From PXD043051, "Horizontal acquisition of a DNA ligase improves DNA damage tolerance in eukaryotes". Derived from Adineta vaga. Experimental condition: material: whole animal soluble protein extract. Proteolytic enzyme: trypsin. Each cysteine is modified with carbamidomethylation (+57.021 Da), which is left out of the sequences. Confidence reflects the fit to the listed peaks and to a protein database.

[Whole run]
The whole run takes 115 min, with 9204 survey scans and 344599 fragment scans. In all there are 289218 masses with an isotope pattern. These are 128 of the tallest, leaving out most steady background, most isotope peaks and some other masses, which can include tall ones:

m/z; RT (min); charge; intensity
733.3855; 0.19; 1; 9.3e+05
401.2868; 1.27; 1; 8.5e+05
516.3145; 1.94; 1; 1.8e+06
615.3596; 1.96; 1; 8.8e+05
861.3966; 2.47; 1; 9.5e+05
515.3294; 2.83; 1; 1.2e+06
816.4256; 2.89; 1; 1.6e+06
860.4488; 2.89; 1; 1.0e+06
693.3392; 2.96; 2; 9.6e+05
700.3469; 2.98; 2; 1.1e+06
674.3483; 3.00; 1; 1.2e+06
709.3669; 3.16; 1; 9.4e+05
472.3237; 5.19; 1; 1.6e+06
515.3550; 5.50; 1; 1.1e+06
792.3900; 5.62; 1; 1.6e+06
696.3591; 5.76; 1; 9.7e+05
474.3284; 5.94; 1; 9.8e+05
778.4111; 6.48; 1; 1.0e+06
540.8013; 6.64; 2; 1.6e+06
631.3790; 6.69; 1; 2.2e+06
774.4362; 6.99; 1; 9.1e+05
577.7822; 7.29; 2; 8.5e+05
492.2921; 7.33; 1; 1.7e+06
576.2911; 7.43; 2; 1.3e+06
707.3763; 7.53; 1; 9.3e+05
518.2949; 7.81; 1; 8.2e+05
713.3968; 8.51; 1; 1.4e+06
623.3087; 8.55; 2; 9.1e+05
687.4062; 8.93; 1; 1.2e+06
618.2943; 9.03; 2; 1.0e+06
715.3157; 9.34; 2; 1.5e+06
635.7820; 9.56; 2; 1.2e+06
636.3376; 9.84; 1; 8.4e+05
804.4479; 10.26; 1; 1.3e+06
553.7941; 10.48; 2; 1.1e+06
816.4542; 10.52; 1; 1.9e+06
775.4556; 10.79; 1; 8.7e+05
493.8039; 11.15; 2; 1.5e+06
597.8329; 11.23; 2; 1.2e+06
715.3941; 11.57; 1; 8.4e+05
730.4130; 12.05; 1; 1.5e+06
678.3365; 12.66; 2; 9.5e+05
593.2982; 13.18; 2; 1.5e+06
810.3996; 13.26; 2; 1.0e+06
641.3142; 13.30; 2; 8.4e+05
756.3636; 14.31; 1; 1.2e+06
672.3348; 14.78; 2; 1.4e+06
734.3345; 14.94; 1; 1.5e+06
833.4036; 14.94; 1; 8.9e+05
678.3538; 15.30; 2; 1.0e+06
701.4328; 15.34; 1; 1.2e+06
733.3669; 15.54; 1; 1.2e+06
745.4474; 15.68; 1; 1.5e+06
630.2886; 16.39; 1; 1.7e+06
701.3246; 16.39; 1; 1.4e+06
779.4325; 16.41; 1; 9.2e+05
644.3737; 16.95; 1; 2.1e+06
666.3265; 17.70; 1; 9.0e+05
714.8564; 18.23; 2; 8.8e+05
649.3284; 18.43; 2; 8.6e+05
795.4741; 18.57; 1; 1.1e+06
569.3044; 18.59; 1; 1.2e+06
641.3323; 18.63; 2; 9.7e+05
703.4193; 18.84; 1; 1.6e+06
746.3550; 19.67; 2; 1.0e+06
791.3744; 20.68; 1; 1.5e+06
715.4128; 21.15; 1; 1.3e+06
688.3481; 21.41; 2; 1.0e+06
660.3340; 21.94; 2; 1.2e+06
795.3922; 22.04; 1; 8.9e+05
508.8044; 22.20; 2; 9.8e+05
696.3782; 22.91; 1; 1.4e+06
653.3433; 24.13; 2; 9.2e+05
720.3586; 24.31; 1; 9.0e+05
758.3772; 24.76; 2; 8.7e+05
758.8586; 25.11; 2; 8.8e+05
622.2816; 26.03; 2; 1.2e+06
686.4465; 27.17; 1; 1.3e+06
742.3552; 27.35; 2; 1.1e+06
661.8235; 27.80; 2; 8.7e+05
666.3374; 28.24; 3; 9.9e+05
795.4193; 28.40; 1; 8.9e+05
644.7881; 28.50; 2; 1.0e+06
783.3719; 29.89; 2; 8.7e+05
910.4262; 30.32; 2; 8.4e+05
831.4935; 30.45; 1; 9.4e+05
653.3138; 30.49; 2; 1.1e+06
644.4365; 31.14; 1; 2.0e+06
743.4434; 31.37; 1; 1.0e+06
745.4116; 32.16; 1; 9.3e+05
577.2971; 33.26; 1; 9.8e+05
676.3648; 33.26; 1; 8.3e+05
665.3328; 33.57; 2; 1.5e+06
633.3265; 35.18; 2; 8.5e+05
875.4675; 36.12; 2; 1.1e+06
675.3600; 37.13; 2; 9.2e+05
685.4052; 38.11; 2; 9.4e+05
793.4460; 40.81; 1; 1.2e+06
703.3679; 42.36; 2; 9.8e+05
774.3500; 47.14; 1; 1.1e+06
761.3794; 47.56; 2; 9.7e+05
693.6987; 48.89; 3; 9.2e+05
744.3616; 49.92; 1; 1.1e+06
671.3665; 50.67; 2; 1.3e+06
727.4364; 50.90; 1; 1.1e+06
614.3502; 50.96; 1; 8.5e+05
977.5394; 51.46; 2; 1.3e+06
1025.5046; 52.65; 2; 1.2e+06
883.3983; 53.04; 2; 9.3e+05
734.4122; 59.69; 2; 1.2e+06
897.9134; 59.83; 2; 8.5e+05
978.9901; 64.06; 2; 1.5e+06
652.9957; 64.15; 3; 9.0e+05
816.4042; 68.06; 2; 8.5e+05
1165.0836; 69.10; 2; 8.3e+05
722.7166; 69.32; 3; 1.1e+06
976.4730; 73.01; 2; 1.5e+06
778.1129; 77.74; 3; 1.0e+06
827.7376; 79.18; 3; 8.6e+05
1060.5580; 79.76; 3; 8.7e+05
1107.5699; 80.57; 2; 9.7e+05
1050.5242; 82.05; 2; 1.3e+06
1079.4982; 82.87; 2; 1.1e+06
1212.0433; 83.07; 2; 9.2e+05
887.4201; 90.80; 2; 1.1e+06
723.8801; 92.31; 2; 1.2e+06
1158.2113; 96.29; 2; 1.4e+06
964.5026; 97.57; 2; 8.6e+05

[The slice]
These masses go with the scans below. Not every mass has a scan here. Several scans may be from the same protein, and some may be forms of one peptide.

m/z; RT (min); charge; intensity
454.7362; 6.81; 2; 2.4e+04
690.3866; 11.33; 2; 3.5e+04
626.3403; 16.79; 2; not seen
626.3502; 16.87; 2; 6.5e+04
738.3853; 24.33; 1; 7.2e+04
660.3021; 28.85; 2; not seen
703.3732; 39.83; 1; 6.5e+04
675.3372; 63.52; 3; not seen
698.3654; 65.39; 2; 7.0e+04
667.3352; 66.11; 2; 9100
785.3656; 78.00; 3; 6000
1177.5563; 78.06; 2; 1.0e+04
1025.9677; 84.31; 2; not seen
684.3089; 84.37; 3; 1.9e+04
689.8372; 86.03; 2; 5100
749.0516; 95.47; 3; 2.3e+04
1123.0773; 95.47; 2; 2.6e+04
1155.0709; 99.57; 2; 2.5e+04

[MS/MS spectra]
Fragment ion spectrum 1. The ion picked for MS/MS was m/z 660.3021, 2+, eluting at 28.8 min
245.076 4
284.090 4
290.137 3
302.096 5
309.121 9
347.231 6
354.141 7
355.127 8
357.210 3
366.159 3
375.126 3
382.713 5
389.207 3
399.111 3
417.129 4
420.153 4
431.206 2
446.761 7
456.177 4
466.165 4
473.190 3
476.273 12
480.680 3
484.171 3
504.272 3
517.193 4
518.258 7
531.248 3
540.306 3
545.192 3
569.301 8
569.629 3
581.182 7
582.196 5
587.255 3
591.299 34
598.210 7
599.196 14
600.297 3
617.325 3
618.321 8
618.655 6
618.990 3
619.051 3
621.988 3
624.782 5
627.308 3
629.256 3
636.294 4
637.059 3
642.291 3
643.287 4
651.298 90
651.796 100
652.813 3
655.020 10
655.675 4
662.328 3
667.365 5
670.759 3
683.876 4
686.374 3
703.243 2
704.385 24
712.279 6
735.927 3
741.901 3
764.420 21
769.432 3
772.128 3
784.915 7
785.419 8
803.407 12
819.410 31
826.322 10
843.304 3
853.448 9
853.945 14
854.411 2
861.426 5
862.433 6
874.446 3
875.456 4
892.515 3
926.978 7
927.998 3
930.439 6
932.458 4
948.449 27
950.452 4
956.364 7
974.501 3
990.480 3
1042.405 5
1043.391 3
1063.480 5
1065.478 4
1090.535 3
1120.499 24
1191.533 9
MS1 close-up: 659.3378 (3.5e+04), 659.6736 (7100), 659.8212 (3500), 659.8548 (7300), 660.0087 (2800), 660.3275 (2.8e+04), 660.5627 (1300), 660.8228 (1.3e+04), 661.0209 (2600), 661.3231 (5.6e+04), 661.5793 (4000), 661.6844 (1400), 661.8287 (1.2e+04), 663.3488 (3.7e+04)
Match: QAGDEDLDESIK
ID confidence: 99%
Protein: EF-hand domain-containing protein (EDS130_LOCUS1250, A0A813N5B6, Adineta ricciae)
Fragment matches:
347.23: y3+
476.27: y4+
591.30: y5+
704.39: y6+
819.41: y7+
948.45: y8+
1063.48: y9+
1120.50: y10+
1191.53: y11+
686.37: y6-H2O+
930.44: y8-H2O+
354.14: b4-H2O+
355.13: b4-NH3+
484.17: b5-NH3+
598.21: b6-H2O+
599.20: b6-NH3+
712.28: b7-NH3+
826.32: b8-H2O+
1042.41: b10-H2O+
1043.39: b10-NH3+
651.30: p-H2O++
651.80: p-NH3++
245.08: DE internal
284.09: GDE-H2O internal
302.10: GDE internal
417.13: GDED internal
473.19: DEDL internal

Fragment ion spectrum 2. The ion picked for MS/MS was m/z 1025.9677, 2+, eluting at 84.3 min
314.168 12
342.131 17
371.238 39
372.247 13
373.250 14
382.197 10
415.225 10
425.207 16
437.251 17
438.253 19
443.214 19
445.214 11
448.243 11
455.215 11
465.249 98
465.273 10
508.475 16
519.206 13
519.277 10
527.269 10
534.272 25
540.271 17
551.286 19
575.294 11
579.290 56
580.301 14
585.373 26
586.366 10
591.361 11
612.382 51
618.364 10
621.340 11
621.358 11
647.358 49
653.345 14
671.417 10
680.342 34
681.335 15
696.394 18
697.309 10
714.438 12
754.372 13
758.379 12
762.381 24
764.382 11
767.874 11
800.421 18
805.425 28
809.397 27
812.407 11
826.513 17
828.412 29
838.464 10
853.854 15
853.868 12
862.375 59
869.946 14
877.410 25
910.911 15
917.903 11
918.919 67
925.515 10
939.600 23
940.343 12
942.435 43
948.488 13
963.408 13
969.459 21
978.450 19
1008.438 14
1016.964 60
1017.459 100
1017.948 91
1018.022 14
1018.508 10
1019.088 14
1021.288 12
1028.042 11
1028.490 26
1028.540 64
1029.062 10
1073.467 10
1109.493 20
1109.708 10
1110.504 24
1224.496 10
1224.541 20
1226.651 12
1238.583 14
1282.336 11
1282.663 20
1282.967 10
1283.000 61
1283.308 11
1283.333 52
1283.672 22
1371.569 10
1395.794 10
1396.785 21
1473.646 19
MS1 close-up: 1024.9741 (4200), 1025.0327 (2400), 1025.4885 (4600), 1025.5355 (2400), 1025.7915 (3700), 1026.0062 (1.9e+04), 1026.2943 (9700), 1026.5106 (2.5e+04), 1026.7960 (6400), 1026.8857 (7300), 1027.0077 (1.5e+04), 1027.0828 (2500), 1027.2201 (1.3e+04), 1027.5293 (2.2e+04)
Match: DVLHNTFDMTDDILMDR
ID confidence: 99%
Protein: EF-hand domain-containing protein (EDS130_LOCUS1250, A0A813N5B6, Adineta ricciae)
Fragment matches:
534.27: y4+
647.36: y5+
762.38: y6+
877.41: y7+
978.45: y8+
1109.49: y9+
1224.54: y10+
1371.57: y11+
862.38: y14++
918.92: y15++
465.25: b4+
579.29: b5+
680.34: b6+
942.44: b8+
1073.47: b9+
853.85: y14-NH3++
809.40: b7-H2O+
437.25: a4+
1016.96: p-H2O++
1017.46: p-NH3++
1110.50: y9+ iso1

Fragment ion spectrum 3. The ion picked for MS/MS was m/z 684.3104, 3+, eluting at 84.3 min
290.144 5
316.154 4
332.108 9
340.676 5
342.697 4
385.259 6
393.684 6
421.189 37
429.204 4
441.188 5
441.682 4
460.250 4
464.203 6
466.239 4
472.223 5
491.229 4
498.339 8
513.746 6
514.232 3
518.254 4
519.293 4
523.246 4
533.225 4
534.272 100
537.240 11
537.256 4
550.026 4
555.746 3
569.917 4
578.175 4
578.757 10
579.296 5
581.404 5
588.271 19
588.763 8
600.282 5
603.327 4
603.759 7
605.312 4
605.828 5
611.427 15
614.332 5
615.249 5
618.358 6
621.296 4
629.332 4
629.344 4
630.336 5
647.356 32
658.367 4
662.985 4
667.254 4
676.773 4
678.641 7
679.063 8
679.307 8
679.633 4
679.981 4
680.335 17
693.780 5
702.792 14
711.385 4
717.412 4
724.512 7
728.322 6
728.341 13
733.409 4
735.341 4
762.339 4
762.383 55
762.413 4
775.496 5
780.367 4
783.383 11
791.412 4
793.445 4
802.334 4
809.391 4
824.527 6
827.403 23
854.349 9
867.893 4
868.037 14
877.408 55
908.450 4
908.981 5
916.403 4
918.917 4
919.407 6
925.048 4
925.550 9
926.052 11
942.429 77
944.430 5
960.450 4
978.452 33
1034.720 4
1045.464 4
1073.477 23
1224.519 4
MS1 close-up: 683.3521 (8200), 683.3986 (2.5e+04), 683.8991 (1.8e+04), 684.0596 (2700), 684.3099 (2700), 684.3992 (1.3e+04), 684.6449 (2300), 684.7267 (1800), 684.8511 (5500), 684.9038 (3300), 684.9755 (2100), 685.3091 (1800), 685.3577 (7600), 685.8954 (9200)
The same neutral mass as scan 2, at another charge and at about the same time. The peaks in common include that scan's b9+, y4+, y5+, y6+, y7+, y8+, y10+ and y15++.
Match: DVLHNTFDMTDDILMDR
ID confidence: 99%
Protein: EF-hand domain-containing protein (EDS130_LOCUS1250, A0A813N5B6, Adineta ricciae)
Fragment matches:
290.14: y2+
421.19: y3+
534.27: y4+
647.36: y5+
762.38: y6+
877.41: y7+
978.45: y8+
1224.52: y10+
918.92: y15++
579.30: b5+
680.34: b6+
340.68: b6++
827.40: b7+
942.43: b8+
1073.48: b9+
537.24: b9++
702.79: b12++
629.34: y5-H2O+
630.34: y5-NH3+
960.45: y8-H2O+
603.76: y10-H2O++
728.32: y12-NH3++
809.39: b7-H2O+
578.76: b10-H2O++
693.78: b12-H2O++
678.64: p-NH3+++
332.11: TDD internal
466.24: LHNT internal

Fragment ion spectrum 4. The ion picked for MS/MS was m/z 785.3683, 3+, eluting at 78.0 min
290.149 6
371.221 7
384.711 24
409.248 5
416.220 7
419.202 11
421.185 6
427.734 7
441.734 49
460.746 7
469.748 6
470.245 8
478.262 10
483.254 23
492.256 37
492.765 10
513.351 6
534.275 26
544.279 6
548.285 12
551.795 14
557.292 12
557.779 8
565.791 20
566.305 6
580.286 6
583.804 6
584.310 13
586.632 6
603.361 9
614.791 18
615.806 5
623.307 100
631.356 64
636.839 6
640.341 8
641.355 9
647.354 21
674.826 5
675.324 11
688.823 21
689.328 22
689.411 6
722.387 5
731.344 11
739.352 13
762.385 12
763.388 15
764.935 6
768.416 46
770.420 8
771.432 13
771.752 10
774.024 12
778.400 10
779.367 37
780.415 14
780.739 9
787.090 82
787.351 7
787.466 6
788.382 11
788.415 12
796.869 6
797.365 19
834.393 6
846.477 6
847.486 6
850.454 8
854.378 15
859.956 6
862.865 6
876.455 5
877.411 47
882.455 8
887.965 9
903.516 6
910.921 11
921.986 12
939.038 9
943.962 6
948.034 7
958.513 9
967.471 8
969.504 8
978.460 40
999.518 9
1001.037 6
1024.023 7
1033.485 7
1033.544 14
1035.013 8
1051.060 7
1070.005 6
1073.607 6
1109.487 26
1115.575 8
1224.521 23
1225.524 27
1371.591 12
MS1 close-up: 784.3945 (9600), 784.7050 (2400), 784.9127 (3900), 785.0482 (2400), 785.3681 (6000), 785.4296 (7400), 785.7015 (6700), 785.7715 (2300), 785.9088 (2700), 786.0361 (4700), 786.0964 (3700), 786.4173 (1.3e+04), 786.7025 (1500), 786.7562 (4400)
Relative to scan 2, this peptide measures about 303.16 Da heavier. Shared peaks include scan 2's y4+, y5+, y6+, y7+, y8+, y9+, y10+ and y11+. Moved by the same mass: scan 2's b4+ to 768.42 (b6+ here), b5+ to 882.46 (b7+ here).
Match: FRDVLHNTFDMTDDILMDR
ID confidence: 99%
Protein: EF-hand domain-containing protein (EDS130_LOCUS1250, A0A813N5B6, Adineta ricciae)
Fragment matches:
290.15: y2+
421.19: y3+
534.28: y4+
647.35: y5+
762.39: y6+
877.41: y7+
978.46: y8+
1109.49: y9+
1224.52: y10+
1371.59: y11+
419.20: b3+
631.36: b5+
768.42: b6+
384.71: b6++
882.46: b7+
441.73: b7++
492.26: b8++
565.79: b9++
623.31: b10++
688.82: b11++
739.35: b12++
796.87: b13++
854.38: b14++
910.92: b15++
967.47: b16++
483.25: b8-H2O++
614.79: b10-NH3++
603.36: a5+
779.37: p-H2O+++
689.33: b11++ iso1
1225.52: y10+ iso1

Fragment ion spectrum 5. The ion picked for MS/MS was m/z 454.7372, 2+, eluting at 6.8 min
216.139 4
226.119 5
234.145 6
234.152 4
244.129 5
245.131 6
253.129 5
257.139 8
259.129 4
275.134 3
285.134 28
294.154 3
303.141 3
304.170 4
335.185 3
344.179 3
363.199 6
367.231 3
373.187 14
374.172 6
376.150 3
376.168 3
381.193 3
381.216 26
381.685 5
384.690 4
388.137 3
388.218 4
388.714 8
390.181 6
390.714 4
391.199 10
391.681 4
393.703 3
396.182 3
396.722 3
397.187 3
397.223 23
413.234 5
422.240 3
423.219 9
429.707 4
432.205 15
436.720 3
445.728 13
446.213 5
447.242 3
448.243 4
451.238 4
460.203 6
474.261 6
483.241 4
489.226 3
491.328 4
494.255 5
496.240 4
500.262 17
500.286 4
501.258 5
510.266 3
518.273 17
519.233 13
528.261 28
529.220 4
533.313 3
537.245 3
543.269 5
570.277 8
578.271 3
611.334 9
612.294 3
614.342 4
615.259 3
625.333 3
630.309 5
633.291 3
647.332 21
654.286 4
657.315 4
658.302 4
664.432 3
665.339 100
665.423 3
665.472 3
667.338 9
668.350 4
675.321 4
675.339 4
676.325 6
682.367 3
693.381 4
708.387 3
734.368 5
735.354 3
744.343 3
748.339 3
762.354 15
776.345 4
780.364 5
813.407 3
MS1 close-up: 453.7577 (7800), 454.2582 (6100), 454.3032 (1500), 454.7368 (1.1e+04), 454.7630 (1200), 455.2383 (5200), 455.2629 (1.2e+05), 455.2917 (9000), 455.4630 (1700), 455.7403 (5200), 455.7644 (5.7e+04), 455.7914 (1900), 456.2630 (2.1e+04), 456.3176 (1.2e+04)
Match: DKFHFSK
ID confidence: 98%
Protein: EF-hand domain-containing protein (EDS130_LOCUS1250, A0A813N5B6, Adineta ricciae)
Fragment matches:
234.15: y2+
381.22: y3+
518.27: y4+
665.34: y5+
397.22: y6++
244.13: b2+
391.20: b3+
528.26: b4+
675.32: b5+
762.35: b6+
381.69: b6++
500.26: y4-H2O+
647.33: y5-H2O+
388.22: y6-H2O++
388.71: y6-NH3++
226.12: b2-H2O+
373.19: b3-H2O+
374.17: b3-NH3+
657.32: b5-H2O+
658.30: b5-NH3+
744.34: b6-H2O+
363.20: a3+
734.37: a6+
445.73: p-H2O++
257.14: FH-CO internal
285.13: FH internal
432.21: FHF internal
519.23: FHFS internal

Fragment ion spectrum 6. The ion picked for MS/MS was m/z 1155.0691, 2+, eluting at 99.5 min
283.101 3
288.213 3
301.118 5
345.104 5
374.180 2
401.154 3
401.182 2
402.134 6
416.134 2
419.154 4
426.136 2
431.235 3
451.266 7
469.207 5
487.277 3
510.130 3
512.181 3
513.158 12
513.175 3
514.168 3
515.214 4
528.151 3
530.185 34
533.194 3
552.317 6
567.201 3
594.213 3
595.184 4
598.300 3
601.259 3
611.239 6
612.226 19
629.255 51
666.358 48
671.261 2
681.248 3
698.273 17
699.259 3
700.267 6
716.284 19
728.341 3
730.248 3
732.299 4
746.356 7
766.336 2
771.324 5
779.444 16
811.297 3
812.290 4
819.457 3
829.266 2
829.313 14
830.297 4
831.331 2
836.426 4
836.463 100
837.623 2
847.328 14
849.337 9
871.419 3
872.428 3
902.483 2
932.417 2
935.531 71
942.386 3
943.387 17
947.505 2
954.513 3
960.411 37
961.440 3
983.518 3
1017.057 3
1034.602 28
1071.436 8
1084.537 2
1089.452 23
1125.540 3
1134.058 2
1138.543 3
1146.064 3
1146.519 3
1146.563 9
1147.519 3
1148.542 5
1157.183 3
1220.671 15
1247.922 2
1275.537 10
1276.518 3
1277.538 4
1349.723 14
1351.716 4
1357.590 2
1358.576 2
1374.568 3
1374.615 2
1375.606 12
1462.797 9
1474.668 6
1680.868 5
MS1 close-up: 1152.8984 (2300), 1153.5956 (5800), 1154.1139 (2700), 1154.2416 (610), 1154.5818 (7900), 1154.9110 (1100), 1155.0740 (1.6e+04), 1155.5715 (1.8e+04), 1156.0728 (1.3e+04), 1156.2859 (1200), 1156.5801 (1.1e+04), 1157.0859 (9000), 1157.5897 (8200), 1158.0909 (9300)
Match: DNDGQVSMLEWVVGLNTYLR
ID confidence: 99%
Protein: EF-hand domain-containing protein (EDS130_LOCUS1250, A0A813N5B6, Adineta ricciae)
Fragment matches:
451.27: y3+
552.32: y4+
666.36: y5+
779.44: y6+
836.46: y7+
935.53: y8+
1034.60: y9+
1220.67: y10+
1349.72: y11+
1462.80: y12+
1680.87: y14+
954.51: y16++
345.10: b3+
530.19: b5+
629.26: b6+
716.28: b7+
847.33: b8+
960.41: b9+
1089.45: b10+
1275.54: b11+
1374.62: b12+
512.18: b5-H2O+
513.16: b5-NH3+
611.24: b6-H2O+
612.23: b6-NH3+
698.27: b7-H2O+
699.26: b7-NH3+
829.31: b8-H2O+
830.30: b8-NH3+
943.39: b9-NH3+
1071.44: b10-H2O+
1357.59: b12-NH3+
601.26: a6+
932.42: a9+
1146.06: p-H2O++
1146.56: p-NH3++
431.24: VSML internal

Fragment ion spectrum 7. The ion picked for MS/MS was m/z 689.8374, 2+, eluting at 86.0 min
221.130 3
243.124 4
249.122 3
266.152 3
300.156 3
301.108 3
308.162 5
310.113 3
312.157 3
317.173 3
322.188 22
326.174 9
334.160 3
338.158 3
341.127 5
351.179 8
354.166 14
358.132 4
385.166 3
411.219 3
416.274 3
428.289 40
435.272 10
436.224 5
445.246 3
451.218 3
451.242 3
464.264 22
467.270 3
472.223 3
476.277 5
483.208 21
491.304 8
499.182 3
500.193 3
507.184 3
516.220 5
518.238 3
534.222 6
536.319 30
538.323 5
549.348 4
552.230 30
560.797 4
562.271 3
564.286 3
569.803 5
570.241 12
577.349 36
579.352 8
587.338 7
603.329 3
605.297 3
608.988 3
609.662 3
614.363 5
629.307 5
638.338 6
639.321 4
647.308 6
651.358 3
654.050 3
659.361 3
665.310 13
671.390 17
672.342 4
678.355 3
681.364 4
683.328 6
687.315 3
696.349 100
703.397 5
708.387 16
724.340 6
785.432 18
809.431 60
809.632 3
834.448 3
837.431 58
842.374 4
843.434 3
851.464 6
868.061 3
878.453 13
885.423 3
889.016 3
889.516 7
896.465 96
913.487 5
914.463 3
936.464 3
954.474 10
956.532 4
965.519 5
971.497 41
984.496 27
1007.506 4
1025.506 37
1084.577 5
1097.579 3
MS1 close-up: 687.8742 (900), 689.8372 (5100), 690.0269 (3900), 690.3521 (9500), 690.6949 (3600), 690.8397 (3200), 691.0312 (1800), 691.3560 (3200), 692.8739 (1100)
Match: (-17.03)-QEIESLCTIFR
ID confidence: 99%
Protein: EF-hand domain-containing protein (EDS130_LOCUS1250, A0A813N5B6, Adineta ricciae)
Fragment matches:
322.19: y2+
435.27: y3+
536.32: y4+
696.35: y5+
809.43: y6+
896.47: y7+
1025.51: y8+
569.80: y9++
354.17: b3+
483.21: b4+
570.24: b5+
683.33: b6+
878.45: y7-H2O+
1007.51: y8-H2O+
560.80: y9-H2O++
552.23: b5-H2O+
665.31: b6-H2O+
326.17: a3+

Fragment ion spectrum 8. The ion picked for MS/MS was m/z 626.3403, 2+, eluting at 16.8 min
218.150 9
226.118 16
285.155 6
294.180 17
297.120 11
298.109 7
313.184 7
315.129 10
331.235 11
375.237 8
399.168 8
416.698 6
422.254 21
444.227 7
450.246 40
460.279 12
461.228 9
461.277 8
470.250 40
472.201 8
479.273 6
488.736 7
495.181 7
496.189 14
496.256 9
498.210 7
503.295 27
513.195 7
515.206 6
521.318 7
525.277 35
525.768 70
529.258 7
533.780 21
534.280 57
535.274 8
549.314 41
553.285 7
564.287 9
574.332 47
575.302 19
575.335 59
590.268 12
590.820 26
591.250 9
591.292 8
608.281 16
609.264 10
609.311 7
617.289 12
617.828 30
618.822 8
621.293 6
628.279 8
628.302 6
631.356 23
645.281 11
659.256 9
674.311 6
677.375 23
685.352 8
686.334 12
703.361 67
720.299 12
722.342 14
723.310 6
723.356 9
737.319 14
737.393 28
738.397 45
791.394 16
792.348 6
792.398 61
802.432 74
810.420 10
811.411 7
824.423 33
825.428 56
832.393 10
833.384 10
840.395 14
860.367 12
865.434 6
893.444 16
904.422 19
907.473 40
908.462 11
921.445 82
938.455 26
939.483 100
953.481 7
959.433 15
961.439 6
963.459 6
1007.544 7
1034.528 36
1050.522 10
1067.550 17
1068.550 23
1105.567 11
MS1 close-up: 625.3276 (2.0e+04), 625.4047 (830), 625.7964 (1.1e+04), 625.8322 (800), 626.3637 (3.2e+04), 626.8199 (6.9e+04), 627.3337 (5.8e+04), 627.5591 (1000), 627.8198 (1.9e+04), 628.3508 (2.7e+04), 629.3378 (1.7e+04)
Match: unidentified

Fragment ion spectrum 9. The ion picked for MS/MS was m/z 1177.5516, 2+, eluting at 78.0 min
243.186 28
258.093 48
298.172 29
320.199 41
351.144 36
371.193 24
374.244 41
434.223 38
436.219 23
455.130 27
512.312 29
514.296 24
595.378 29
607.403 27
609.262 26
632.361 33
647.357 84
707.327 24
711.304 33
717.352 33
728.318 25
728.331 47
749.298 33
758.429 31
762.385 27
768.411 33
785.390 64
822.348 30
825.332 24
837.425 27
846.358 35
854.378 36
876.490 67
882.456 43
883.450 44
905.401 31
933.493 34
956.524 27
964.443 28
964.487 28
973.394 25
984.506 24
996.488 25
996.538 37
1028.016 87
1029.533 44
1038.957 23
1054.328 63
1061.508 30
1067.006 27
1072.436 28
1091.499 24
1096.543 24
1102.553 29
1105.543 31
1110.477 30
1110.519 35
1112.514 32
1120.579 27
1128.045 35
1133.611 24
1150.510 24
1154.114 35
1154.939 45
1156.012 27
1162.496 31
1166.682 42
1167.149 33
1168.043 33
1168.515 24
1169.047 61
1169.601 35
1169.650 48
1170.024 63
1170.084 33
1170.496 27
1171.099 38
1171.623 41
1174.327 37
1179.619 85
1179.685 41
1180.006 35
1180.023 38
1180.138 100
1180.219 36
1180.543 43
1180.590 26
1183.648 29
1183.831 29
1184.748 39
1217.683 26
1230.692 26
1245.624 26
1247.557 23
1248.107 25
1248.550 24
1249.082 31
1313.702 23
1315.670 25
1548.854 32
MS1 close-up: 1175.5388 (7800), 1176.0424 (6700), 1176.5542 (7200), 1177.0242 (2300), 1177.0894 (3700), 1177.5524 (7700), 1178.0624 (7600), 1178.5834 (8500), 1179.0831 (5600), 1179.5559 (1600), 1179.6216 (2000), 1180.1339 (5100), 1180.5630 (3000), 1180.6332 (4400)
Same neutral mass as scan 4, in a different charge state and at about the same time. The peaks in common include scan 4's b6+, b7+, b14++, y5+ and y6+.
Match: FRDVLHNTFDMTDDILMDR
ID confidence: 90%
Protein: EF-hand domain-containing protein (EDS130_LOCUS1250, A0A813N5B6, Adineta ricciae)
Fragment matches:
647.36: y5+
762.39: y6+
768.41: b6+
882.46: b7+
1245.62: b10+
854.38: b14++
1091.50: y9-H2O+
728.32: y12-NH3++
1169.05: p-NH3++

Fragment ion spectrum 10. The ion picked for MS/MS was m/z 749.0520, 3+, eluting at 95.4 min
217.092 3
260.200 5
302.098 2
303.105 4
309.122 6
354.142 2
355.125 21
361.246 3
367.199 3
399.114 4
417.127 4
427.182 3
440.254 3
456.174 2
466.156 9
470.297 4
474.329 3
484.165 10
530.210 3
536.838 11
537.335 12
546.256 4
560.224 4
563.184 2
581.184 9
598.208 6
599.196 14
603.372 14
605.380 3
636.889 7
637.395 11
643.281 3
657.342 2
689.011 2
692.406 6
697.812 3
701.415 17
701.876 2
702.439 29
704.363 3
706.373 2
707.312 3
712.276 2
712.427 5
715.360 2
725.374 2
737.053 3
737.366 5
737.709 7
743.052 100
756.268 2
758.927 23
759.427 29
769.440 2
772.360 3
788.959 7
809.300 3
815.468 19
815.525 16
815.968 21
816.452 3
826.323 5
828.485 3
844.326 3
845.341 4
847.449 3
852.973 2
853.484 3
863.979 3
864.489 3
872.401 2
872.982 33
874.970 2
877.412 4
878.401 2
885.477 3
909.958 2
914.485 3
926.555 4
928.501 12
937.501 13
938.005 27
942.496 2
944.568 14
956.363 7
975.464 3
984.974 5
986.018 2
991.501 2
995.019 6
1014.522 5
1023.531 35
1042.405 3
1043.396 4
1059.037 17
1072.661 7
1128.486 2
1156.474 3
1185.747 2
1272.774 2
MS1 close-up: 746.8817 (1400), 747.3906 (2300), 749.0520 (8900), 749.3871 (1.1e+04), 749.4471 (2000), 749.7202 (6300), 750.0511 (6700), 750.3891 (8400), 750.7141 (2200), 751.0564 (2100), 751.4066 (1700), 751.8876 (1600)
Match: QAGDEDLDESIKELVEITLK
ID confidence: 99%
Protein: EF-hand domain-containing protein (EDS130_LOCUS1250, A0A813N5B6, Adineta ricciae)
Fragment matches:
260.20: y2+
361.25: y3+
474.33: y4+
603.37: y5+
702.44: y6+
815.53: y7+
944.57: y8+
1072.66: y9+
536.84: y9++
1185.75: y10+
1272.77: y11+
636.89: y11++
701.42: y12++
758.93: y13++
815.47: y14++
872.98: y15++
937.50: y16++
995.02: y17++
1023.53: y18++
1059.04: y19++
844.33: b8+
772.36: b14++
926.56: y8-H2O+
692.41: y12-H2O++
863.98: y15-H2O++
928.50: y16-H2O++
986.02: y17-H2O++
1014.52: y18-H2O++
354.14: b4-H2O+
355.13: b4-NH3+
484.17: b5-NH3+
598.21: b6-H2O+
599.20: b6-NH3+
712.28: b7-NH3+
826.32: b8-H2O+
1042.41: b10-H2O+
1156.47: b11-NH3+
707.31: b13-NH3++
877.41: b16-H2O++
984.97: b18-NH3++
743.05: p-H2O+++
302.10: GDE internal
417.13: GDED internal
470.30: KELV internal
537.34: y9++ iso1
637.40: y11++ iso1
759.43: y13++ iso1
815.97: y14++ iso1
938.01: y16++ iso1

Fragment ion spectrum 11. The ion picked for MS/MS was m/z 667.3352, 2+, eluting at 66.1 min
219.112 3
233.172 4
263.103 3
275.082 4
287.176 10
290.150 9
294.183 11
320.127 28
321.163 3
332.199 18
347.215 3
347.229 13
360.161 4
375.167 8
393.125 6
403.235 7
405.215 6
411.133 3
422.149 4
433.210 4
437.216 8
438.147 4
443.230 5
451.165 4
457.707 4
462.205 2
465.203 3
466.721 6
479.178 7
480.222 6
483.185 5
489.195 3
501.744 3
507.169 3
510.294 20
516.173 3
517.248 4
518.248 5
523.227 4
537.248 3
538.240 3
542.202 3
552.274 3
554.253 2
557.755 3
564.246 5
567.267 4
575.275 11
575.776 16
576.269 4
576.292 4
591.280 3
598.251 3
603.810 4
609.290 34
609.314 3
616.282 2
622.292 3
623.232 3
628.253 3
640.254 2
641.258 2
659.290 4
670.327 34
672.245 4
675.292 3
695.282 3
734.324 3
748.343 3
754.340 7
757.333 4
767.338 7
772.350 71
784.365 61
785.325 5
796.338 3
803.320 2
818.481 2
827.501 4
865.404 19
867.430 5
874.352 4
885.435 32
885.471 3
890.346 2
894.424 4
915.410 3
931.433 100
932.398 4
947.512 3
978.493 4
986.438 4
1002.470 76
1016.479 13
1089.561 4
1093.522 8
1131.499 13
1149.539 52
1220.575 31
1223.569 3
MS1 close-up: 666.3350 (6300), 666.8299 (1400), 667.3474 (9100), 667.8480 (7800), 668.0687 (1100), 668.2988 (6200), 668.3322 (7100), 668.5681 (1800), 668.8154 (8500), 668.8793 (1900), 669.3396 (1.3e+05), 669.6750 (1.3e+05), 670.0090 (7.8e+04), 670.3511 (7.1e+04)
Match: IAFAFNCYSLK
ID confidence: 99%
Protein: EF-hand domain-containing protein (EDS130_LOCUS1250, A0A813N5B6, Adineta ricciae)
Fragment matches:
347.23: y3+
510.29: y4+
670.33: y5+
784.37: y6+
931.43: y7+
1002.47: y8+
501.74: y8++
1149.54: y9+
575.28: y9++
1220.58: y10+
332.20: b3+
403.24: b4+
767.34: y6-NH3+
457.71: y7-NH3++
219.11: AF internal
275.08: NC internal
290.15: AFA internal
393.13: CYS-H2O internal
411.13: CYS internal
422.15: FNC internal
437.22: AFAF internal
438.15: NCY internal
480.22: FAFN internal
Probably mixed in: GFDMIYGEEFK (2+, m/z 668.30): y2+ 294.18, b3+ 320.13, b4+ 451.17, b5+ 564.25, y5+ 609.29, y6+ 772.35, y7+ 885.44, y8+ 1016.48, y9+ 1131.50

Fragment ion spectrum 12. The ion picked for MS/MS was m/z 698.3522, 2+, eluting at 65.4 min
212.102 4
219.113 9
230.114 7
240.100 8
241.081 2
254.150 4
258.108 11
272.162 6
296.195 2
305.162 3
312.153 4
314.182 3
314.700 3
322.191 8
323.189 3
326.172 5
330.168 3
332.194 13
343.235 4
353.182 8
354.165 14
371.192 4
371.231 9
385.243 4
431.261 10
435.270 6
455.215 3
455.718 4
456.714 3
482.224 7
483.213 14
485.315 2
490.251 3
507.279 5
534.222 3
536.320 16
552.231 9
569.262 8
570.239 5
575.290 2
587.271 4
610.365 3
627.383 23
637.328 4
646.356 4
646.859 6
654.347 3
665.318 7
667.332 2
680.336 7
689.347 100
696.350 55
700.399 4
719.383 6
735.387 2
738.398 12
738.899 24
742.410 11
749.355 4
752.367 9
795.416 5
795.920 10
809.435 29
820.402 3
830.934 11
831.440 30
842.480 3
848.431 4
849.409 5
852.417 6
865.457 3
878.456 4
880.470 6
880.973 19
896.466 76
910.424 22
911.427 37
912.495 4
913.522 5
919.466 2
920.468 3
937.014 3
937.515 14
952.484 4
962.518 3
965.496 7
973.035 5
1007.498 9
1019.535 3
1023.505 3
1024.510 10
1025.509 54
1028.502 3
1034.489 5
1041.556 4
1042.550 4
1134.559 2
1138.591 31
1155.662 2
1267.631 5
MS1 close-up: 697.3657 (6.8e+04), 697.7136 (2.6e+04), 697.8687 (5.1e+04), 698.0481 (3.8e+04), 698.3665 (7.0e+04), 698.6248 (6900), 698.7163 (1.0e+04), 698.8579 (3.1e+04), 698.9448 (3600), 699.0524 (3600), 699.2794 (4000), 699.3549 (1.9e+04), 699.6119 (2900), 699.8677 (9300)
Compared with scan 7, this peptide measures about 17.03 Da heavier. Shared peaks include scan 7's y2+, y3+, y4+, y5+, y6+, y7+ and y8+. Shifted by that mass: that scan's b3+ to 371.19, b5+ to 587.27.
Match: QEIESLCTIFR
ID confidence: 99%
Protein: EF-hand domain-containing protein (EDS130_LOCUS1250, A0A813N5B6, Adineta ricciae)
Fragment matches:
322.19: y2+
435.27: y3+
536.32: y4+
696.35: y5+
809.44: y6+
896.47: y7+
1025.51: y8+
1138.59: y9+
1267.63: y10+
258.11: b2+
371.19: b3+
587.27: b5+
305.16: y2-NH3+
878.46: y7-H2O+
1007.50: y8-H2O+
240.10: b2-H2O+
241.08: b2-NH3+
353.18: b3-H2O+
354.17: b3-NH3+
482.22: b4-H2O+
483.21: b4-NH3+
569.26: b5-H2O+
570.24: b5-NH3+
230.11: a2+
689.35: p-H2O++
312.15: IES-H2O internal
330.17: IES internal
Probably mixed in: VTAVIPCFPYAR (2+, m/z 697.37): b3+ 272.16, b4+ 371.23, y7+ 910.42, y8+ 1023.51

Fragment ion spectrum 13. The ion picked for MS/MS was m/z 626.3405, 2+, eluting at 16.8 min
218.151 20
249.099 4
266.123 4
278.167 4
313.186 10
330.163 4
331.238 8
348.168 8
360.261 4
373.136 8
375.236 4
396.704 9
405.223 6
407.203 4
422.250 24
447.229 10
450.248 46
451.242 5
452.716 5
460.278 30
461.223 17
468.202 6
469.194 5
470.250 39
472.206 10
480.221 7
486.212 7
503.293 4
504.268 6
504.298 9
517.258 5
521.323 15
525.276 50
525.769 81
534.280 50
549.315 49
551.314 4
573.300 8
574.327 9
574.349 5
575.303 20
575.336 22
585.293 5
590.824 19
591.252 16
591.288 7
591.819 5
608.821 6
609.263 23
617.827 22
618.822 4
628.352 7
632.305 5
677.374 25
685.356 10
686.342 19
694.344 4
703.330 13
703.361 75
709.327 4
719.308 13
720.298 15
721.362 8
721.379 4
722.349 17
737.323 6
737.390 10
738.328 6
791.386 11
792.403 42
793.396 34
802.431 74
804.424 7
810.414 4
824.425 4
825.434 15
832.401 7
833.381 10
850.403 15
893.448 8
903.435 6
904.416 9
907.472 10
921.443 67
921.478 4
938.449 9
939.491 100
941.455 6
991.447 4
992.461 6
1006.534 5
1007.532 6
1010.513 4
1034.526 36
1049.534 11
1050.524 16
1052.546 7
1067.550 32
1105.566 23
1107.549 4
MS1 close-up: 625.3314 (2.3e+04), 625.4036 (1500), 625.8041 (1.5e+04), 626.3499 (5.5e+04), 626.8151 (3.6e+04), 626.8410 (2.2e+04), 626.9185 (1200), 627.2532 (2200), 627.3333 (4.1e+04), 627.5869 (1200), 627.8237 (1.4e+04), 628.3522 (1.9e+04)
Match: not identified

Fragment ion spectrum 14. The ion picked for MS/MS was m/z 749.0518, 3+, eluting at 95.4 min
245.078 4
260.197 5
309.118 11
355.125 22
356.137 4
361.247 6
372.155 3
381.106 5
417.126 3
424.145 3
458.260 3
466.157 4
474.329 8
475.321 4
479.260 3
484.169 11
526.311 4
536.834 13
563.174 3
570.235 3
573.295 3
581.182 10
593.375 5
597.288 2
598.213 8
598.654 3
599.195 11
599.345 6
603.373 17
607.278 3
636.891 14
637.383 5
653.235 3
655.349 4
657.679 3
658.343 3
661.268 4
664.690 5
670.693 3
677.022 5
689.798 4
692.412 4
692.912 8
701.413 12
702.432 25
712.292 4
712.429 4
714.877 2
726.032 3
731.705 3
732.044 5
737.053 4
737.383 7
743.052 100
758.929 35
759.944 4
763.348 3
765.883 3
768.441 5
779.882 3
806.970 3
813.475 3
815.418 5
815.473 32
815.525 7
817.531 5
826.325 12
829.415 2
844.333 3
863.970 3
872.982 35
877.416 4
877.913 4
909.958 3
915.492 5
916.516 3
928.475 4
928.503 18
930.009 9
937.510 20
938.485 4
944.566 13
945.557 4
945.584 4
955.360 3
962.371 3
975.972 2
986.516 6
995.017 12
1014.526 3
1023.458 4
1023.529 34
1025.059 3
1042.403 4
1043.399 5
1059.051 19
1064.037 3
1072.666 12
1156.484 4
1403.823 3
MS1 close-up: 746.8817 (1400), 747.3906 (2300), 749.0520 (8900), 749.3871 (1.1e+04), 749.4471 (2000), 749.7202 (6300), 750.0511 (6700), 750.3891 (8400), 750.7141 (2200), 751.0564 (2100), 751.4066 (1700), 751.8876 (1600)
The same precursor as scan 10 and at about the same time. Recurring here: scan 10's y12++, y13++, y14++, y15++, y16++, y17++, y18++ and y19++.
Match: QAGDEDLDESIKELVEITLK
ID confidence: 99%
Protein: EF-hand domain-containing protein (EDS130_LOCUS1250, A0A813N5B6, Adineta ricciae)
Fragment matches:
260.20: y2+
361.25: y3+
474.33: y4+
603.37: y5+
702.43: y6+
815.53: y7+
944.57: y8+
1072.67: y9+
536.83: y9++
593.38: y10++
636.89: y11++
701.41: y12++
758.93: y13++
815.47: y14++
872.98: y15++
937.51: y16++
995.02: y17++
1023.53: y18++
1059.05: y19++
372.16: b4+
844.33: b8+
692.41: y12-H2O++
863.97: y15-H2O++
928.50: y16-H2O++
986.52: y17-NH3++
1014.53: y18-H2O++
355.13: b4-NH3+
484.17: b5-NH3+
598.21: b6-H2O+
599.20: b6-NH3+
826.33: b8-H2O+
955.36: b9-H2O+
1042.40: b10-H2O+
763.35: b14-H2O++
877.42: b16-H2O++
877.91: b16-NH3++
743.05: p-H2O+++
245.08: DE internal
417.13: GDED internal
458.26: ESIK internal
1043.40: b10-H2O+ iso1

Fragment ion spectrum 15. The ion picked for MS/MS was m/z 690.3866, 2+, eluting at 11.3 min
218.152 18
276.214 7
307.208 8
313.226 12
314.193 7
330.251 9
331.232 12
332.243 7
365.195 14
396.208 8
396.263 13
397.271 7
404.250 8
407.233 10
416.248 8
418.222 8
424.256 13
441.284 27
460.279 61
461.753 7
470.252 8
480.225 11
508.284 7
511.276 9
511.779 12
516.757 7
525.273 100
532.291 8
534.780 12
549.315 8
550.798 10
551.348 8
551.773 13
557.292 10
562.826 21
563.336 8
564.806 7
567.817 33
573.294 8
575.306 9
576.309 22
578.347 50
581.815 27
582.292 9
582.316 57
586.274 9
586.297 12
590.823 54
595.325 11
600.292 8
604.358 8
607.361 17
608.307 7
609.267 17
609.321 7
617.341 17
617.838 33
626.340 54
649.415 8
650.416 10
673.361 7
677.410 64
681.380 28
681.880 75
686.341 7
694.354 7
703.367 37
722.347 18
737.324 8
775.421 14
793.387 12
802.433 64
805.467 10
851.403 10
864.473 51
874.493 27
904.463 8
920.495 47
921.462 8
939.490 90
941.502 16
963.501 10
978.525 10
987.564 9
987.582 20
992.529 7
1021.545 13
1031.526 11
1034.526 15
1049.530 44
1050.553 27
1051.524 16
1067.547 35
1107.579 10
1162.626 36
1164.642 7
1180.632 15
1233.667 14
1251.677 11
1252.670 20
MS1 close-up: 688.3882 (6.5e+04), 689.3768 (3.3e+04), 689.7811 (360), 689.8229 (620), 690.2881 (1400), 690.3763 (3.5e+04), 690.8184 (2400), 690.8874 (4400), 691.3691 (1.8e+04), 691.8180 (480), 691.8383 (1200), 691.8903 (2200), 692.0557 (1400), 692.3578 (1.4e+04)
Match: none found

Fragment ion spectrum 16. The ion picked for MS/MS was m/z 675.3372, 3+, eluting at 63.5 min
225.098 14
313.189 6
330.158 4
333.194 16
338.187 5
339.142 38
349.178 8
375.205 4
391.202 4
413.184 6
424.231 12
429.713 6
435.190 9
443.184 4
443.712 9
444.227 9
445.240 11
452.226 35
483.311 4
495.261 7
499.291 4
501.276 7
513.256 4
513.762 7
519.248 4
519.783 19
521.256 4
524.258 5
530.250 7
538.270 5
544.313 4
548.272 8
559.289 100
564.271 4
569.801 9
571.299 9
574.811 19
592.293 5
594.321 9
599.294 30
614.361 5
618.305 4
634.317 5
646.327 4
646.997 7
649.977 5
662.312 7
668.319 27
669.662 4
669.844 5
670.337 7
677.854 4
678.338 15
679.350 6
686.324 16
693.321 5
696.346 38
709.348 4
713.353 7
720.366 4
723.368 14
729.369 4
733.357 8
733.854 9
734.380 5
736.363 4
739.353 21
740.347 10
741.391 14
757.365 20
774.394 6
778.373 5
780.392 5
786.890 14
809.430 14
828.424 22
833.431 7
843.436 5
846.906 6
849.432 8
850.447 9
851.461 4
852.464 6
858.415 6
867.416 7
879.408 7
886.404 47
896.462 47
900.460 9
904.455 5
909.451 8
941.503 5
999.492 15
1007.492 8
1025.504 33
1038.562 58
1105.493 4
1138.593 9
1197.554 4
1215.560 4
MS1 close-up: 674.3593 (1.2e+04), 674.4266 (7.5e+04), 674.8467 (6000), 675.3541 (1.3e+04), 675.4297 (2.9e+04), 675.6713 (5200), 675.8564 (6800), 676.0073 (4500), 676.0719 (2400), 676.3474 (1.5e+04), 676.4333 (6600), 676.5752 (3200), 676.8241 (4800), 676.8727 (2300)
Match: FHFS(-18.01)KQEIESLCTIFR
ID confidence: 30%
Protein: EF-hand domain-containing protein (EDS130_LOCUS1250, A0A813N5B6, Adineta ricciae), if the peptide is right
Fragment matches:
696.35: y5+
809.43: y6+
896.46: y7+
1025.50: y8+
513.26: y8++
1138.59: y9+
569.80: y9++
634.32: y10++
757.37: b6+
886.40: b7+
443.71: b7++
999.49: b8+
1215.56: b10+
678.34: y5-H2O+
1007.49: y8-H2O+
739.35: b6-H2O+
740.35: b6-NH3+
1197.55: b10-H2O+
669.66: p-NH3+++

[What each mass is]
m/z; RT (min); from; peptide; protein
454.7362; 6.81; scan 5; DKFHFSK; EF-hand domain-containing protein (A0A813N5B6)
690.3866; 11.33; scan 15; not assigned; -
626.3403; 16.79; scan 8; not assigned; -
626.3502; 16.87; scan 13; not assigned; -
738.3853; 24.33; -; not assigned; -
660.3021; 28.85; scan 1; QAGDEDLDESIK; EF-hand domain-containing protein (A0A813N5B6)
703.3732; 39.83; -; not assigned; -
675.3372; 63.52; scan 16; FHFS(-18.01)KQEIESLCTIFR (only a guess); EF-hand domain-containing protein (A0A813N5B6), if the peptide is right
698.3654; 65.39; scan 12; QEIESLCTIFR; EF-hand domain-containing protein (A0A813N5B6)
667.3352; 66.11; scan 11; IAFAFNCYSLK; EF-hand domain-containing protein (A0A813N5B6)
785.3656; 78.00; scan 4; FRDVLHNTFDMTDDILMDR; EF-hand domain-containing protein (A0A813N5B6)
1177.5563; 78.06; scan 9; FRDVLHNTFDMTDDILMDR; EF-hand domain-containing protein (A0A813N5B6)
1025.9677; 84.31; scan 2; DVLHNTFDMTDDILMDR; EF-hand domain-containing protein (A0A813N5B6)
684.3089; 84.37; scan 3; DVLHNTFDMTDDILMDR; EF-hand domain-containing protein (A0A813N5B6)
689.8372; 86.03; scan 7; (-17.03)-QEIESLCTIFR; EF-hand domain-containing protein (A0A813N5B6)
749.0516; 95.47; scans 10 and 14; QAGDEDLDESIKELVEITLK; EF-hand domain-containing protein (A0A813N5B6)
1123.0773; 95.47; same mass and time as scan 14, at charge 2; QAGDEDLDESIKELVEITLK; EF-hand domain-containing protein (A0A813N5B6)
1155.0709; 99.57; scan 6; DNDGQVSMLEWVVGLNTYLR; EF-hand domain-containing protein (A0A813N5B6)

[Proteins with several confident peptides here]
- Scans 1, 2, 3, 4, 5, 6, 7, 9, 10, 11, 12 and 14: 8 peptides of EF-hand domain-containing protein (EDS130_LOCUS1250, A0A813N5B6, Adineta ricciae). These scans cover residues 60-77, 93-111, 119-138, 145-155 and 176-195 of its 265 residues. Scan 16 may belong here too.